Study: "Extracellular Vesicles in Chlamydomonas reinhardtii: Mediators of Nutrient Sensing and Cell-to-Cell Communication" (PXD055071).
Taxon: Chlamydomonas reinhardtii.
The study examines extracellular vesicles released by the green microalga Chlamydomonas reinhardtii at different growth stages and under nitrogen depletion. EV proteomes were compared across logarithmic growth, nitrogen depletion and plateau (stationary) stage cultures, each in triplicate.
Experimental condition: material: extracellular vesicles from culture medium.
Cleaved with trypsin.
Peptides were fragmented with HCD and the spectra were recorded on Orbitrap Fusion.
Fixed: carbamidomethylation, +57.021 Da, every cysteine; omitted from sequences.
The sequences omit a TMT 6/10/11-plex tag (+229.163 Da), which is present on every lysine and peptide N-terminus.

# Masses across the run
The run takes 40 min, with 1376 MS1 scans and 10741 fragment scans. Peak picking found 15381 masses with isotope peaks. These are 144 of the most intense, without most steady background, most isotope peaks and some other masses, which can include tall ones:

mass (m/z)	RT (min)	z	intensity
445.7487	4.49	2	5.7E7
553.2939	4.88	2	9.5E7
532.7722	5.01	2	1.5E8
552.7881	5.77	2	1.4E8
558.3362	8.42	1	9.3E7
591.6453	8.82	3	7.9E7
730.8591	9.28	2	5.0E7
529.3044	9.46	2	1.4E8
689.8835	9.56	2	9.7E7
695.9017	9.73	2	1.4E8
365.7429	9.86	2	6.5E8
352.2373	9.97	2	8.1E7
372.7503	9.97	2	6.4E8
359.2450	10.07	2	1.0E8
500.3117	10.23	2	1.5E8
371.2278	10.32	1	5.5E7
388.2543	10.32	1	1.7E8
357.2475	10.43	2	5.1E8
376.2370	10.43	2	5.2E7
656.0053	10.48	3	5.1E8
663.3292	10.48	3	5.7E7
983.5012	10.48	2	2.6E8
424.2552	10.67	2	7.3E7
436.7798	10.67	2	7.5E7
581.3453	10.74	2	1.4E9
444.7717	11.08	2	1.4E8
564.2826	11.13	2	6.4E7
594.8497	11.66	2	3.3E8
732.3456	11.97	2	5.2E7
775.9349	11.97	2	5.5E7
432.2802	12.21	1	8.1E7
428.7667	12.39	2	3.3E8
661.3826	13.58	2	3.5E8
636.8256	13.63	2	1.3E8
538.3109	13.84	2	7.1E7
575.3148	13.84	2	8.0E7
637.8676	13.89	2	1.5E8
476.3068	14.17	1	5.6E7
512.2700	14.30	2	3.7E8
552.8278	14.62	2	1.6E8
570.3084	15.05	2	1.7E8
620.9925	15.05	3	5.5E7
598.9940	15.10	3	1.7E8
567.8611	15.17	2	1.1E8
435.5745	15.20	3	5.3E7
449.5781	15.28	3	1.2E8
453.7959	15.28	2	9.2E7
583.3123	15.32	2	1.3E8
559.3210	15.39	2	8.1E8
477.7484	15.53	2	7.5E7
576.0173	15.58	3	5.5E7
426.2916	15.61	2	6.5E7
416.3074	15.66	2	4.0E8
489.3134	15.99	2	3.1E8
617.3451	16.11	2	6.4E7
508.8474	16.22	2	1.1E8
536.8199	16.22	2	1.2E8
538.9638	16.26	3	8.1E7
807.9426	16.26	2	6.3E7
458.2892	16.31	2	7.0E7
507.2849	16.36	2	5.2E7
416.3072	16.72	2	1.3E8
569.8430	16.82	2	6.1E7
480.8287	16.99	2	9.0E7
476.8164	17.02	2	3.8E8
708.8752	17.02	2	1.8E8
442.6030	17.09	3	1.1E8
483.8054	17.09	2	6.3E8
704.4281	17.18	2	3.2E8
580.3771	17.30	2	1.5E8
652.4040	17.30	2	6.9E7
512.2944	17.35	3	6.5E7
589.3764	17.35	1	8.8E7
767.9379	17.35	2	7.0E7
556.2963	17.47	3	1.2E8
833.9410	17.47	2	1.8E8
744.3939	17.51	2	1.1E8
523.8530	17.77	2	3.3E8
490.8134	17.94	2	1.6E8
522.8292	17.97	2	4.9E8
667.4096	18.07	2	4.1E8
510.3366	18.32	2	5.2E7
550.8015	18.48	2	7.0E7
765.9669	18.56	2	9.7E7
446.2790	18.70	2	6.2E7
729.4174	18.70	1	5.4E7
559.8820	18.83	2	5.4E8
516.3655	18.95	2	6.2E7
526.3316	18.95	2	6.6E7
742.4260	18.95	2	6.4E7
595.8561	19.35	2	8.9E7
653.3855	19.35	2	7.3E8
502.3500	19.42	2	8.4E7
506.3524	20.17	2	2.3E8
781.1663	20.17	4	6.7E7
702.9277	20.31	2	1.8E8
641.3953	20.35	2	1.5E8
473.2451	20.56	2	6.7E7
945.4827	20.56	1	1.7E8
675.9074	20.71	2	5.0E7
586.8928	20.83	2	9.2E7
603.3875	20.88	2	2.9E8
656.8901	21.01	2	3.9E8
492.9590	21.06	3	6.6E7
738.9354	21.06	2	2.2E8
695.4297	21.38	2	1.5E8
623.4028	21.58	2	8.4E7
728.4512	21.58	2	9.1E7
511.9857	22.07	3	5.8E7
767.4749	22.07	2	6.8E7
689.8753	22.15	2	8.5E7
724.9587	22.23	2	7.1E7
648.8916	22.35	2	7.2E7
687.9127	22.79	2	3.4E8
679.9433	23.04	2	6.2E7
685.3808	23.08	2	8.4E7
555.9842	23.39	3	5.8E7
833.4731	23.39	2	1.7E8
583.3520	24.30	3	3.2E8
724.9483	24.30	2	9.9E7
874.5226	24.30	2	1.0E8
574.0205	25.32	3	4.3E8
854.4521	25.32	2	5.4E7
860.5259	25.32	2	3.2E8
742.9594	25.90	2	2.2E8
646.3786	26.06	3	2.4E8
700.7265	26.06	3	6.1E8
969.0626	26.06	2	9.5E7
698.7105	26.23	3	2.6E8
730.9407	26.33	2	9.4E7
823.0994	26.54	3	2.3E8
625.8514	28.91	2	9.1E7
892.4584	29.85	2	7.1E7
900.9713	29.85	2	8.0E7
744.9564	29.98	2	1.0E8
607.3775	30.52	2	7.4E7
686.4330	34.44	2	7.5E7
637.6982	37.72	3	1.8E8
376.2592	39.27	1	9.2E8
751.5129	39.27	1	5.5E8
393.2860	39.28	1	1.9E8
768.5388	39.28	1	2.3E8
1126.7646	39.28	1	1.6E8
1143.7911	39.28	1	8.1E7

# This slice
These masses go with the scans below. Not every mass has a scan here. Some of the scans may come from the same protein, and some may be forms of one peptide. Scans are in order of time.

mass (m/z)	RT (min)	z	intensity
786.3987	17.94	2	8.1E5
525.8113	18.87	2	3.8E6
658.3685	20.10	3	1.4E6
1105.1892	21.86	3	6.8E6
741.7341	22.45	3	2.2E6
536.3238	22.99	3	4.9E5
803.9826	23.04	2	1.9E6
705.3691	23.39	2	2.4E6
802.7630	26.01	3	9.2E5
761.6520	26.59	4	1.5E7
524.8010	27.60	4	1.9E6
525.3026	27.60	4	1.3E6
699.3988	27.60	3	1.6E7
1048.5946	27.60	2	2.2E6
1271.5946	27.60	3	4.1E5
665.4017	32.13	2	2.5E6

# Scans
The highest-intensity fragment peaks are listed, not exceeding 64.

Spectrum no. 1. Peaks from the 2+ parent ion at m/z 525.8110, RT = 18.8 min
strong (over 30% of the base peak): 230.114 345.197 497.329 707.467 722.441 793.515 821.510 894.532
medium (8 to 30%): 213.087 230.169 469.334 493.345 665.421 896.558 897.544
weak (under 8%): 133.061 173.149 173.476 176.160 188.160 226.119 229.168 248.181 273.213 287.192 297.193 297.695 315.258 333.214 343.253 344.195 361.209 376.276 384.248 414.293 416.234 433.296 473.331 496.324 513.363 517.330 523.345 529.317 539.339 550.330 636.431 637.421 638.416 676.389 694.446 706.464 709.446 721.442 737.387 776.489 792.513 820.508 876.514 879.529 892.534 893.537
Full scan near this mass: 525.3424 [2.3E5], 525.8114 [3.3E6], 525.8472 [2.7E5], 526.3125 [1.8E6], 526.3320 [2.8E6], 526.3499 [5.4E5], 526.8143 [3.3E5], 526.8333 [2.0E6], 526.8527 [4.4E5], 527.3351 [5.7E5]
First choice: GPIPAGVPN
Match confidence: confident, 99%
Peak annotations: 133.061 (y1); 230.114 (y2); 287.192 (b1); 384.248 (b2); 497.329 (b3); 665.421 (b5); 722.441 (b6); 821.510 (b7); 213.087 (y2-NH3); 469.334 (a3); 637.421 (a5); 694.446 (a6); 793.515 (a7); 226.119 (int. PAG); 230.169 (cleaved tag)

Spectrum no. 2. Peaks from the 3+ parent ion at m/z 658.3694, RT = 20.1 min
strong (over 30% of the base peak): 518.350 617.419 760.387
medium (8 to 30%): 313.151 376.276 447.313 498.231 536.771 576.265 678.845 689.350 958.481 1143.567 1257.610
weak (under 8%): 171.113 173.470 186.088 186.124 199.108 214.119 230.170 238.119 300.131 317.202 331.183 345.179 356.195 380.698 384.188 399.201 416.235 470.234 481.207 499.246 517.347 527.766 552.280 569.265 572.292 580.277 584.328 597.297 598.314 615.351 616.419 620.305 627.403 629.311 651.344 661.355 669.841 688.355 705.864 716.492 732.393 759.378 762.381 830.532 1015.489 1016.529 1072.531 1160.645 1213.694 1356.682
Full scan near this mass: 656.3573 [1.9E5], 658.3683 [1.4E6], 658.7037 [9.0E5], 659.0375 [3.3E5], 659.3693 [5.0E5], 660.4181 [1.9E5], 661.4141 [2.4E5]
First choice: ADCIAPTGGANVVAAK
Match confidence: confident, 99%
Peak annotations: 376.276 (y1); 447.313 (y2); 518.350 (y3); 617.419 (y4); 716.492 (y5); 830.532 (y6); 416.235 (b2); 576.265 (b3); 689.350 (b4); 760.387 (b5); 958.481 (b7); 1072.531 (b9); 1143.567 (b10); 1257.610 (b11); 1356.682 (b12); 661.355 (a4); 732.393 (a5); 171.113 (int. VA); 186.088 (int. AN); 186.124 (int. NV-CO); 199.108 (int. PT); 214.119 (int. NV); 300.131 (int. GGAN); 313.151 (int. PTGG); 384.188 (int. PTGGA); 498.231 (int. PTGGAN); 230.170 (cleaved tag)

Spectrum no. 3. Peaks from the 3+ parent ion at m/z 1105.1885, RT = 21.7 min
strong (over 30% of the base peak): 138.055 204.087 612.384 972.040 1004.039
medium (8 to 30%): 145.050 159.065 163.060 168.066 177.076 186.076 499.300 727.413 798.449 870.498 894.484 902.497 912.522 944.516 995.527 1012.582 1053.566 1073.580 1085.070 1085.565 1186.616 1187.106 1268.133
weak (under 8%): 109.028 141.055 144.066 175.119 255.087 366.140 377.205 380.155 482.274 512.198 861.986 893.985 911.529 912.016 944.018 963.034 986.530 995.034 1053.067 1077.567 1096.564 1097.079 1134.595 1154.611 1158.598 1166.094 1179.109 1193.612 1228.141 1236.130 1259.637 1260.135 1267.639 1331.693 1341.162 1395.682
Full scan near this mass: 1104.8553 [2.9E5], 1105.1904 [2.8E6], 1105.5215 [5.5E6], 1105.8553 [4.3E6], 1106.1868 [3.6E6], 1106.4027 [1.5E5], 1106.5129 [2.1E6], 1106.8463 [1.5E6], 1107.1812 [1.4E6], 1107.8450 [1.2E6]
First choice: unassigned

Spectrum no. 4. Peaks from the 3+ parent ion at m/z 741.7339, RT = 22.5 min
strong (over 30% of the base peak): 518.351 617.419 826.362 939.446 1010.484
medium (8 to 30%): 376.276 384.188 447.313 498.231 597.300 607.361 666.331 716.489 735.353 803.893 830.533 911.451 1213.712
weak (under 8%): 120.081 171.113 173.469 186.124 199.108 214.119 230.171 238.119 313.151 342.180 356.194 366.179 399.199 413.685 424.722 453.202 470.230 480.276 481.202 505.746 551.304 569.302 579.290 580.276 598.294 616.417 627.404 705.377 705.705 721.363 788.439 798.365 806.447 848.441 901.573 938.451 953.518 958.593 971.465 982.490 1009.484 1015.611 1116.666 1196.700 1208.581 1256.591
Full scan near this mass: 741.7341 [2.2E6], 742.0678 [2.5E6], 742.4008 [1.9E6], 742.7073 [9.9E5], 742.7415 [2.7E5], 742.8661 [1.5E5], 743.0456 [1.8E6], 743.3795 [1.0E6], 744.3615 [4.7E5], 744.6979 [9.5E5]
Against scan 2, the neutral mass is about 250.09 Da heavier. Recurring here: scan 2's y1, y2, y3, y4, y5 and y6. Shifted by that mass: scan 2's b2 to 666.331 (b4 here), b3 to 826.362 (b5 here), b4 to 939.446 (b6 here), b5 to 1010.484 (b7 here), b7 to 1208.581 (b9 here).
First choice: SYADCIAPTGGANVVAAK
Match confidence: confident, 99%
Peak annotations: 376.276 (y1); 447.313 (y2); 518.351 (y3); 617.419 (y4); 716.489 (y5); 830.533 (y6); 901.573 (y7); 958.593 (y8); 1015.611 (y9); 1116.666 (y10); 1213.712 (y11); 607.361 (y11++); 551.304 (b3); 666.331 (b4); 826.362 (b5); 939.446 (b6); 1010.484 (b7); 1208.581 (b9); 798.365 (a5); 911.451 (a6); 982.490 (a7); 171.113 (int. VA); 186.124 (int. NV-CO); 199.108 (int. PT); 214.119 (int. NV); 313.151 (int. PTGG); 342.180 (int. GANV); 384.188 (int. PTGGA); 498.231 (int. PTGGAN); 230.171 (cleaved tag)

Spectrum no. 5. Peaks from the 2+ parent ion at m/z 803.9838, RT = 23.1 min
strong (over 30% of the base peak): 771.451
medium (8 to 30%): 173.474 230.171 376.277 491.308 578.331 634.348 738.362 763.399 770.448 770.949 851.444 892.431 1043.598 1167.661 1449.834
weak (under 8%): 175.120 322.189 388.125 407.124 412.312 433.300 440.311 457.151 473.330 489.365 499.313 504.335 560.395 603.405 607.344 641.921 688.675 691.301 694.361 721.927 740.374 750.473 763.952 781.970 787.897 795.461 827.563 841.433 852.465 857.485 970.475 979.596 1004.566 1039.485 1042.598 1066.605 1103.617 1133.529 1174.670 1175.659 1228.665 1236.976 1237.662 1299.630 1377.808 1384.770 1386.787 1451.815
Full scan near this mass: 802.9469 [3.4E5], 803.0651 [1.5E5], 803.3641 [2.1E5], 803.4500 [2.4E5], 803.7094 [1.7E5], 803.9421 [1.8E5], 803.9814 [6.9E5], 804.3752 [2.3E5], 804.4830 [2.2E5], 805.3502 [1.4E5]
First choice: PITSQTFVAGK
Match confidence: confident, 99%
Peak annotations: 376.277 (y1); 433.300 (y2); 504.335 (y3); 603.405 (y4); 750.473 (y5); 1066.605 (y8); 1167.661 (y9); 440.311 (b2); 1004.566 (b7); 1174.670 (b9); 412.312 (a2); 230.171 (cleaved tag)

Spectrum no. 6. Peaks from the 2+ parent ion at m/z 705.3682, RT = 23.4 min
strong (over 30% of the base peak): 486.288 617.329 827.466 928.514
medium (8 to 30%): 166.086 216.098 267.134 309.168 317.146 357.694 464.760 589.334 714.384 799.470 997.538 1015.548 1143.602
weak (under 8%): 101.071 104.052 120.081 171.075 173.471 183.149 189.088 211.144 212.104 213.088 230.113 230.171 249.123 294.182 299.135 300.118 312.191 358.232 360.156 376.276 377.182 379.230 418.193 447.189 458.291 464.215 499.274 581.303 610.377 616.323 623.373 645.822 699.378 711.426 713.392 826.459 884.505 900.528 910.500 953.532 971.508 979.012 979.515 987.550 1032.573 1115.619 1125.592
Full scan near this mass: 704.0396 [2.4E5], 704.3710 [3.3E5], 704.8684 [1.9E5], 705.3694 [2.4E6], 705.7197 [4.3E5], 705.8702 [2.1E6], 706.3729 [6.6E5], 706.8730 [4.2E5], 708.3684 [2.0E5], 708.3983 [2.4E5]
First choice: QQMPITSQTF
Match confidence: confident, 99%
Peak annotations: 166.086 (y1); 267.134 (y2); 358.232 (b1); 486.288 (b2); 617.329 (b3); 714.384 (b4); 827.466 (b5); 928.514 (b6); 1015.548 (b7); 1143.602 (b8); 249.123 (y2-H2O); 377.182 (y3-H2O); 464.215 (y4-H2O); 910.500 (b6-H2O); 997.538 (b7-H2O); 1125.592 (b8-H2O); 458.291 (a2); 589.334 (a3); 799.470 (a5); 987.550 (a7); 171.075 (int. TS-H2O); 183.149 (int. PI-CO); 189.088 (int. TS); 211.144 (int. PI); 212.104 (int. QT-H2O); 216.098 (int. SQ); 230.113 (int. QT); 294.182 (int. PIT-H2O); 299.135 (int. TSQ-H2O); 312.191 (int. PIT); 317.146 (int. TSQ); 418.193 (int. TSQT); 101.071 (imm. Q); 104.052 (imm. M); 120.081 (imm. F); 230.171 (cleaved tag)

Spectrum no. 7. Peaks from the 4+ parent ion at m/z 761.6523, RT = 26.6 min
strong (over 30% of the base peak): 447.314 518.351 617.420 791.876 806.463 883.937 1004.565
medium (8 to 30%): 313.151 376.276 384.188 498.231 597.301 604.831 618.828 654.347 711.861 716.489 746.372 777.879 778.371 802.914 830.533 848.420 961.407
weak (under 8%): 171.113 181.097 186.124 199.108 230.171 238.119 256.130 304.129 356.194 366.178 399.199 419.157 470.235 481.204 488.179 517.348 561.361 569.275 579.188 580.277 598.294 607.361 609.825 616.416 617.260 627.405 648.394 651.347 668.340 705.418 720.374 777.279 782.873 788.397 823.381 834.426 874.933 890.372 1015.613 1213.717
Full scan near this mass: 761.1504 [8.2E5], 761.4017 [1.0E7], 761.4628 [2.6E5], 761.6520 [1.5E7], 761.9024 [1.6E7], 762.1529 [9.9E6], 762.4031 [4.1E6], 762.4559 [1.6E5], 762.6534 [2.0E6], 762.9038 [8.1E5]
Against scan 4, this peptide measures about 820.40 Da heavier. Recurring here: that scan's y2, y3, y4, y5, y6, y9, y11 and y11++.
First choice: IAFSGTPM[Oxidation]SYADCIAPTGGANVVAAK
Match confidence: probable, 90%
Peak annotations: 376.276 (y1); 447.314 (y2); 518.351 (y3); 617.420 (y4); 716.489 (y5); 830.533 (y6); 1015.613 (y9); 1213.717 (y11); 607.361 (y11++); 561.361 (b3); 648.394 (b4); 705.418 (b5); 806.463 (b6); 171.113 (int. VA); 181.097 (int. TP-H2O); 199.108 (int. TP); 238.119 (int. GTP-H2O); 256.130 (int. GTP); 313.151 (int. PTGG); 384.188 (int. PTGGA); 498.231 (int. PTGGAN); 230.171 (cleaved tag)

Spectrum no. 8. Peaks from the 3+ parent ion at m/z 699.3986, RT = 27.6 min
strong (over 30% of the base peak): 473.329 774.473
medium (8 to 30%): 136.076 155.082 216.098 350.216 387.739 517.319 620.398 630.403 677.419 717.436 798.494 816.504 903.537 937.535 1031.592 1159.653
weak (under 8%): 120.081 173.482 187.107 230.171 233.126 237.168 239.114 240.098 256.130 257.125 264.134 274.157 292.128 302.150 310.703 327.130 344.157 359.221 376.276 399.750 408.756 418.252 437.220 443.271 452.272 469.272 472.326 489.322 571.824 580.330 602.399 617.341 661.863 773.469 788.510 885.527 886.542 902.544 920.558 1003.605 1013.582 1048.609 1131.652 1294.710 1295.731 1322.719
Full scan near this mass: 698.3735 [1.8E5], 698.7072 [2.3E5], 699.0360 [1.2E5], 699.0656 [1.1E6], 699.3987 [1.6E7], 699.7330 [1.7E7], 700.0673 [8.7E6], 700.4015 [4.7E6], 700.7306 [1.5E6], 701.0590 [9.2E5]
First choice: TSVISVSQQYPGFPK
Match confidence: confident, 99%
Peak annotations: 376.276 (y1); 473.329 (y2); 237.168 (y2++); 620.398 (y3); 310.703 (y3++); 677.419 (y4); 774.473 (y5); 387.739 (y5++); 937.535 (y6); 469.272 (y6++); 418.252 (b2); 517.319 (b3); 630.403 (b4); 717.436 (b5); 816.504 (b6); 903.537 (b7); 1031.592 (b8); 1159.653 (b9); 1322.719 (b10); 798.494 (b6-H2O); 885.527 (b7-H2O); 1013.582 (b8-H2O); 489.322 (a3); 788.510 (a6); 1003.605 (a8); 1131.652 (a9); 155.082 (int. PG); 187.107 (int. SV); 216.098 (int. SQ); 257.125 (int. QQ); 264.134 (int. QY-CO); 292.128 (int. QY); 302.150 (int. PGF); 344.157 (int. SQQ); 120.081 (imm. F); 136.076 (imm. Y); 230.171 (cleaved tag)

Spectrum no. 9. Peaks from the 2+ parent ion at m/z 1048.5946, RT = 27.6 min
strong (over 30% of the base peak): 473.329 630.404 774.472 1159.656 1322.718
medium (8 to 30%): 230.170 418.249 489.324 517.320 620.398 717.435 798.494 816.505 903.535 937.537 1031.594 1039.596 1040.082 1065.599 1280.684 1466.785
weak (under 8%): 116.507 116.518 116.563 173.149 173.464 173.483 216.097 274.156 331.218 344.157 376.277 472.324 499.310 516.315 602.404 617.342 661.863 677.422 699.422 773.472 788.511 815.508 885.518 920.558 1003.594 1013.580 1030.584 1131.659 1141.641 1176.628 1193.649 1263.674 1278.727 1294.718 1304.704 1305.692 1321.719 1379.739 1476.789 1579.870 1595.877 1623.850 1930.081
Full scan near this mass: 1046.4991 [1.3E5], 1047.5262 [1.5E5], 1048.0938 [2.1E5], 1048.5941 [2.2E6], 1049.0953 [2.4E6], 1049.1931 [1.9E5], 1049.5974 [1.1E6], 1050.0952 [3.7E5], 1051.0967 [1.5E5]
The same neutral mass as scan 8, at another charge and at about the same time. Recurring here: scan 8's b9, b10, y1, y2, y3, y4, y5 and y6.
First choice: TSVISVSQQYPGFPK
Match confidence: confident, 99%
Peak annotations: 376.277 (y1); 473.329 (y2); 620.398 (y3); 677.422 (y4); 774.472 (y5); 937.537 (y6); 1065.599 (y7); 1193.649 (y8); 1280.684 (y9); 1466.785 (y11); 1579.870 (y12); 331.218 (b1); 418.249 (b2); 517.320 (b3); 630.404 (b4); 717.435 (b5); 816.505 (b6); 903.535 (b7); 1031.594 (b8); 1159.656 (b9); 1322.718 (b10); 1476.789 (b12); 1623.850 (b13); 1176.628 (y8-NH3); 499.310 (b3-H2O); 699.422 (b5-H2O); 798.494 (b6-H2O); 885.518 (b7-H2O); 1013.580 (b8-H2O); 1141.641 (b9-H2O); 1304.704 (b10-H2O); 1305.692 (b10-NH3); 489.324 (a3); 602.404 (a4); 788.511 (a6); 1003.594 (a8); 1131.659 (a9); 1294.718 (a10); 1039.596 (p-H2O++); 1040.082 (p-NH3++); 216.097 (int. SQ); 344.157 (int. SQQ); 230.170 (cleaved tag)

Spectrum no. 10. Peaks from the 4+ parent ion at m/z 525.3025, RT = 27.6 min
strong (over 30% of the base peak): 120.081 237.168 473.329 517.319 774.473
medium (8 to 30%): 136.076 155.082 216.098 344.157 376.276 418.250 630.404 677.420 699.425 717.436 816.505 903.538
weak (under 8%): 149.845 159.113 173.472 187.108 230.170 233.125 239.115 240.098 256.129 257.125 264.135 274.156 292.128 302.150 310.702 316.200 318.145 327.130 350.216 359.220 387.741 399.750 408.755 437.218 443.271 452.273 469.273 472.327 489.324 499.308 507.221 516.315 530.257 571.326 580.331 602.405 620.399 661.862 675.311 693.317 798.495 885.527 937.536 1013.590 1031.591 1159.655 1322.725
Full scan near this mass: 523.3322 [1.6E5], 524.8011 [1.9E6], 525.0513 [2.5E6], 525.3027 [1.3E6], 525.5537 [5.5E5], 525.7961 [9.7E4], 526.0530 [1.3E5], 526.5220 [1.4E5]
First choice: TSVISVSQQYPGFPK picked at isotope +2
Match confidence: confident, 99%
Peak annotations: 376.276 (y1); 473.329 (y2); 237.168 (y2++); 620.399 (y3); 310.702 (y3++); 677.420 (y4); 774.473 (y5); 387.741 (y5++); 937.536 (y6); 469.273 (y6++); 418.250 (b2); 517.319 (b3); 630.404 (b4); 717.436 (b5); 816.505 (b6); 903.538 (b7); 1031.591 (b8); 1159.655 (b9); 1322.725 (b10); 499.308 (b3-H2O); 699.425 (b5-H2O); 798.495 (b6-H2O); 885.527 (b7-H2O); 1013.590 (b8-H2O); 489.324 (a3); 602.405 (a4); 155.082 (int. PG); 159.113 (int. SV-CO); 187.108 (int. SV); 216.098 (int. SQ); 257.125 (int. QQ); 264.135 (int. QY-CO); 292.128 (int. QY); 302.150 (int. PGF); 318.145 (int. YPG); 344.157 (int. SQQ); 507.221 (int. SQQY); 120.081 (imm. F); 136.076 (imm. Y); 230.170 (cleaved tag)

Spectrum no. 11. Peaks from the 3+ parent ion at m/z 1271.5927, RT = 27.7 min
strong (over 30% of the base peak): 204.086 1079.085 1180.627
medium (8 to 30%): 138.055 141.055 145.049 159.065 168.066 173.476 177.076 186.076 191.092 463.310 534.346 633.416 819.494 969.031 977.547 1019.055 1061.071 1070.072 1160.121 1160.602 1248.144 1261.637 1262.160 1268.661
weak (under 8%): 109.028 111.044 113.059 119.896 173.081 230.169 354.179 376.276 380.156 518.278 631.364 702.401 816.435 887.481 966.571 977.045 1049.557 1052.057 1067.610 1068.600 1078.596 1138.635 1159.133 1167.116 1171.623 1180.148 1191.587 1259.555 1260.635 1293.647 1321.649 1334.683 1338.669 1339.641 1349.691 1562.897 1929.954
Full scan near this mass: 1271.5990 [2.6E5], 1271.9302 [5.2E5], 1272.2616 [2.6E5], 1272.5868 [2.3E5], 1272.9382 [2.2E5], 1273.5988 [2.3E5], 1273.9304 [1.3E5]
First choice: SSNLANATFWVASK carrying about 1858 Da of N-glycan of unsettled composition, taking the precursor as the M+1 isotope peak
Match confidence: probable, 90%
Peak annotations: 376.276 (y1); 463.310 (y2); 534.346 (y3); 633.416 (y4); 819.494 (y5); 966.571 (y6); 1067.610 (y7); 518.278 (b3); 631.364 (b4); 702.401 (b5); 816.435 (b6); 887.481 (b7); 138.055 (ox HexNAc fragment); 168.066 (ox HexNAc-2H2O); 186.076 (ox HexNAc-H2O); 204.086 (ox HexNAc); 977.547 (Y0++); 1079.085 (Y1++); 1180.627 (Y2++); 230.169 (cleaved tag)

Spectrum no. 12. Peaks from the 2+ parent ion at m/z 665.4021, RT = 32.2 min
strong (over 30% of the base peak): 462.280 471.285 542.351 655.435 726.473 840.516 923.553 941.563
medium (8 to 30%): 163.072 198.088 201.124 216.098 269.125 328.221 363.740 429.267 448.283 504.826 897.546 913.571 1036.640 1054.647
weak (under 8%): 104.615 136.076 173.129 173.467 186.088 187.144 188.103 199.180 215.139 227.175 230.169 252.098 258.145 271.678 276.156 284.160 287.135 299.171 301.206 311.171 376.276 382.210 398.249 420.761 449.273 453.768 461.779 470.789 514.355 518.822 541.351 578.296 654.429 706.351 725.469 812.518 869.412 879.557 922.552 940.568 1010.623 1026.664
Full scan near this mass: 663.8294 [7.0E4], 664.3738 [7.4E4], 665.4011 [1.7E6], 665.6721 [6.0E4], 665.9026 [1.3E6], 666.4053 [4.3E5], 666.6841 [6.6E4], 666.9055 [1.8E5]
First choice: AQILANTILSG
Match confidence: confident, 99%
Peak annotations: 163.072 (y2); 276.156 (y3); 301.206 (b1); 429.267 (b2); 542.351 (b3); 655.435 (b4); 726.473 (b5); 840.516 (b6); 941.563 (b7); 1054.647 (b8); 258.145 (y3-H2O); 923.553 (b7-H2O); 1036.640 (b8-H2O); 514.355 (a3); 812.518 (a6); 913.571 (a7); 173.129 (int. LS-CO); 186.088 (int. AN); 187.144 (int. TI-CO); 188.103 (int. NT-CO); 198.088 (int. NT-H2O); 199.180 (int. IL-CO); 201.124 (int. LS); 215.139 (int. TI); 216.098 (int. NT); 227.175 (int. IL); 269.125 (int. ANT-H2O); 287.135 (int. ANT); 299.171 (int. LAN); 328.221 (int. TIL); 230.169 (cleaved tag)

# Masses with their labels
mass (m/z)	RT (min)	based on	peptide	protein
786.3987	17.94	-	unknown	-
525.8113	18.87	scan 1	GPIPAGVPN	FAS1 domain-containing protein (A0A2K3DDA0)
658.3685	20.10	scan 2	ADCIAPTGGANVVAAK	FAS1 domain-containing protein (A0A2K3DDA0)
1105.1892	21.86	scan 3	unknown	-
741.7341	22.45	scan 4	SYADCIAPTGGANVVAAK	FAS1 domain-containing protein (A0A2K3DDA0)
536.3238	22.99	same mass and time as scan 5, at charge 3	PITSQTFVAGK	FAS1 domain-containing protein (A0A2K3DDA0)
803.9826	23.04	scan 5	PITSQTFVAGK	FAS1 domain-containing protein (A0A2K3DDA0)
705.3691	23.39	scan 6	QQMPITSQTF	FAS1 domain-containing protein (A0A2K3DDA0)
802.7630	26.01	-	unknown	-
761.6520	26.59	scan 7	IAFSGTPM[Oxidation]SYADCIAPTGGANVVAAK	FAS1 domain-containing protein (A0A2K3DDA0)
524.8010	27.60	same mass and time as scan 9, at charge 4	TSVISVSQQYPGFPK	FAS1 domain-containing protein (A0A2K3DDA0)
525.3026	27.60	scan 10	TSVISVSQQYPGFPK picked at isotope +2	FAS1 domain-containing protein (A0A2K3DDA0)
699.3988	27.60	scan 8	TSVISVSQQYPGFPK	FAS1 domain-containing protein (A0A2K3DDA0)
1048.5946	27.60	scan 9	TSVISVSQQYPGFPK	FAS1 domain-containing protein (A0A2K3DDA0)
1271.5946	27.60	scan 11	SSNLANATFWVASK plus an N-glycan near 1858 Da; its composition is open, taking the precursor as the M+1 isotope peak	FAS1 domain-containing protein (A0A2K3DDA0)
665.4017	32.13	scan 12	AQILANTILSG	FAS1 domain-containing protein (A0A2K3DDA0)

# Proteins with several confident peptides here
- Scans 1, 2, 4, 5, 6, 7, 8, 9, 10, 11 and 12: 9 peptides of FAS1 domain-containing protein (CHLRE_09g394200v5, A0A2K3DDA0). These scans cover residues 454-467, 680-690, 1000-1014, 1212-1225, 1332-1357 and 1452-1460 of its 1496 residues.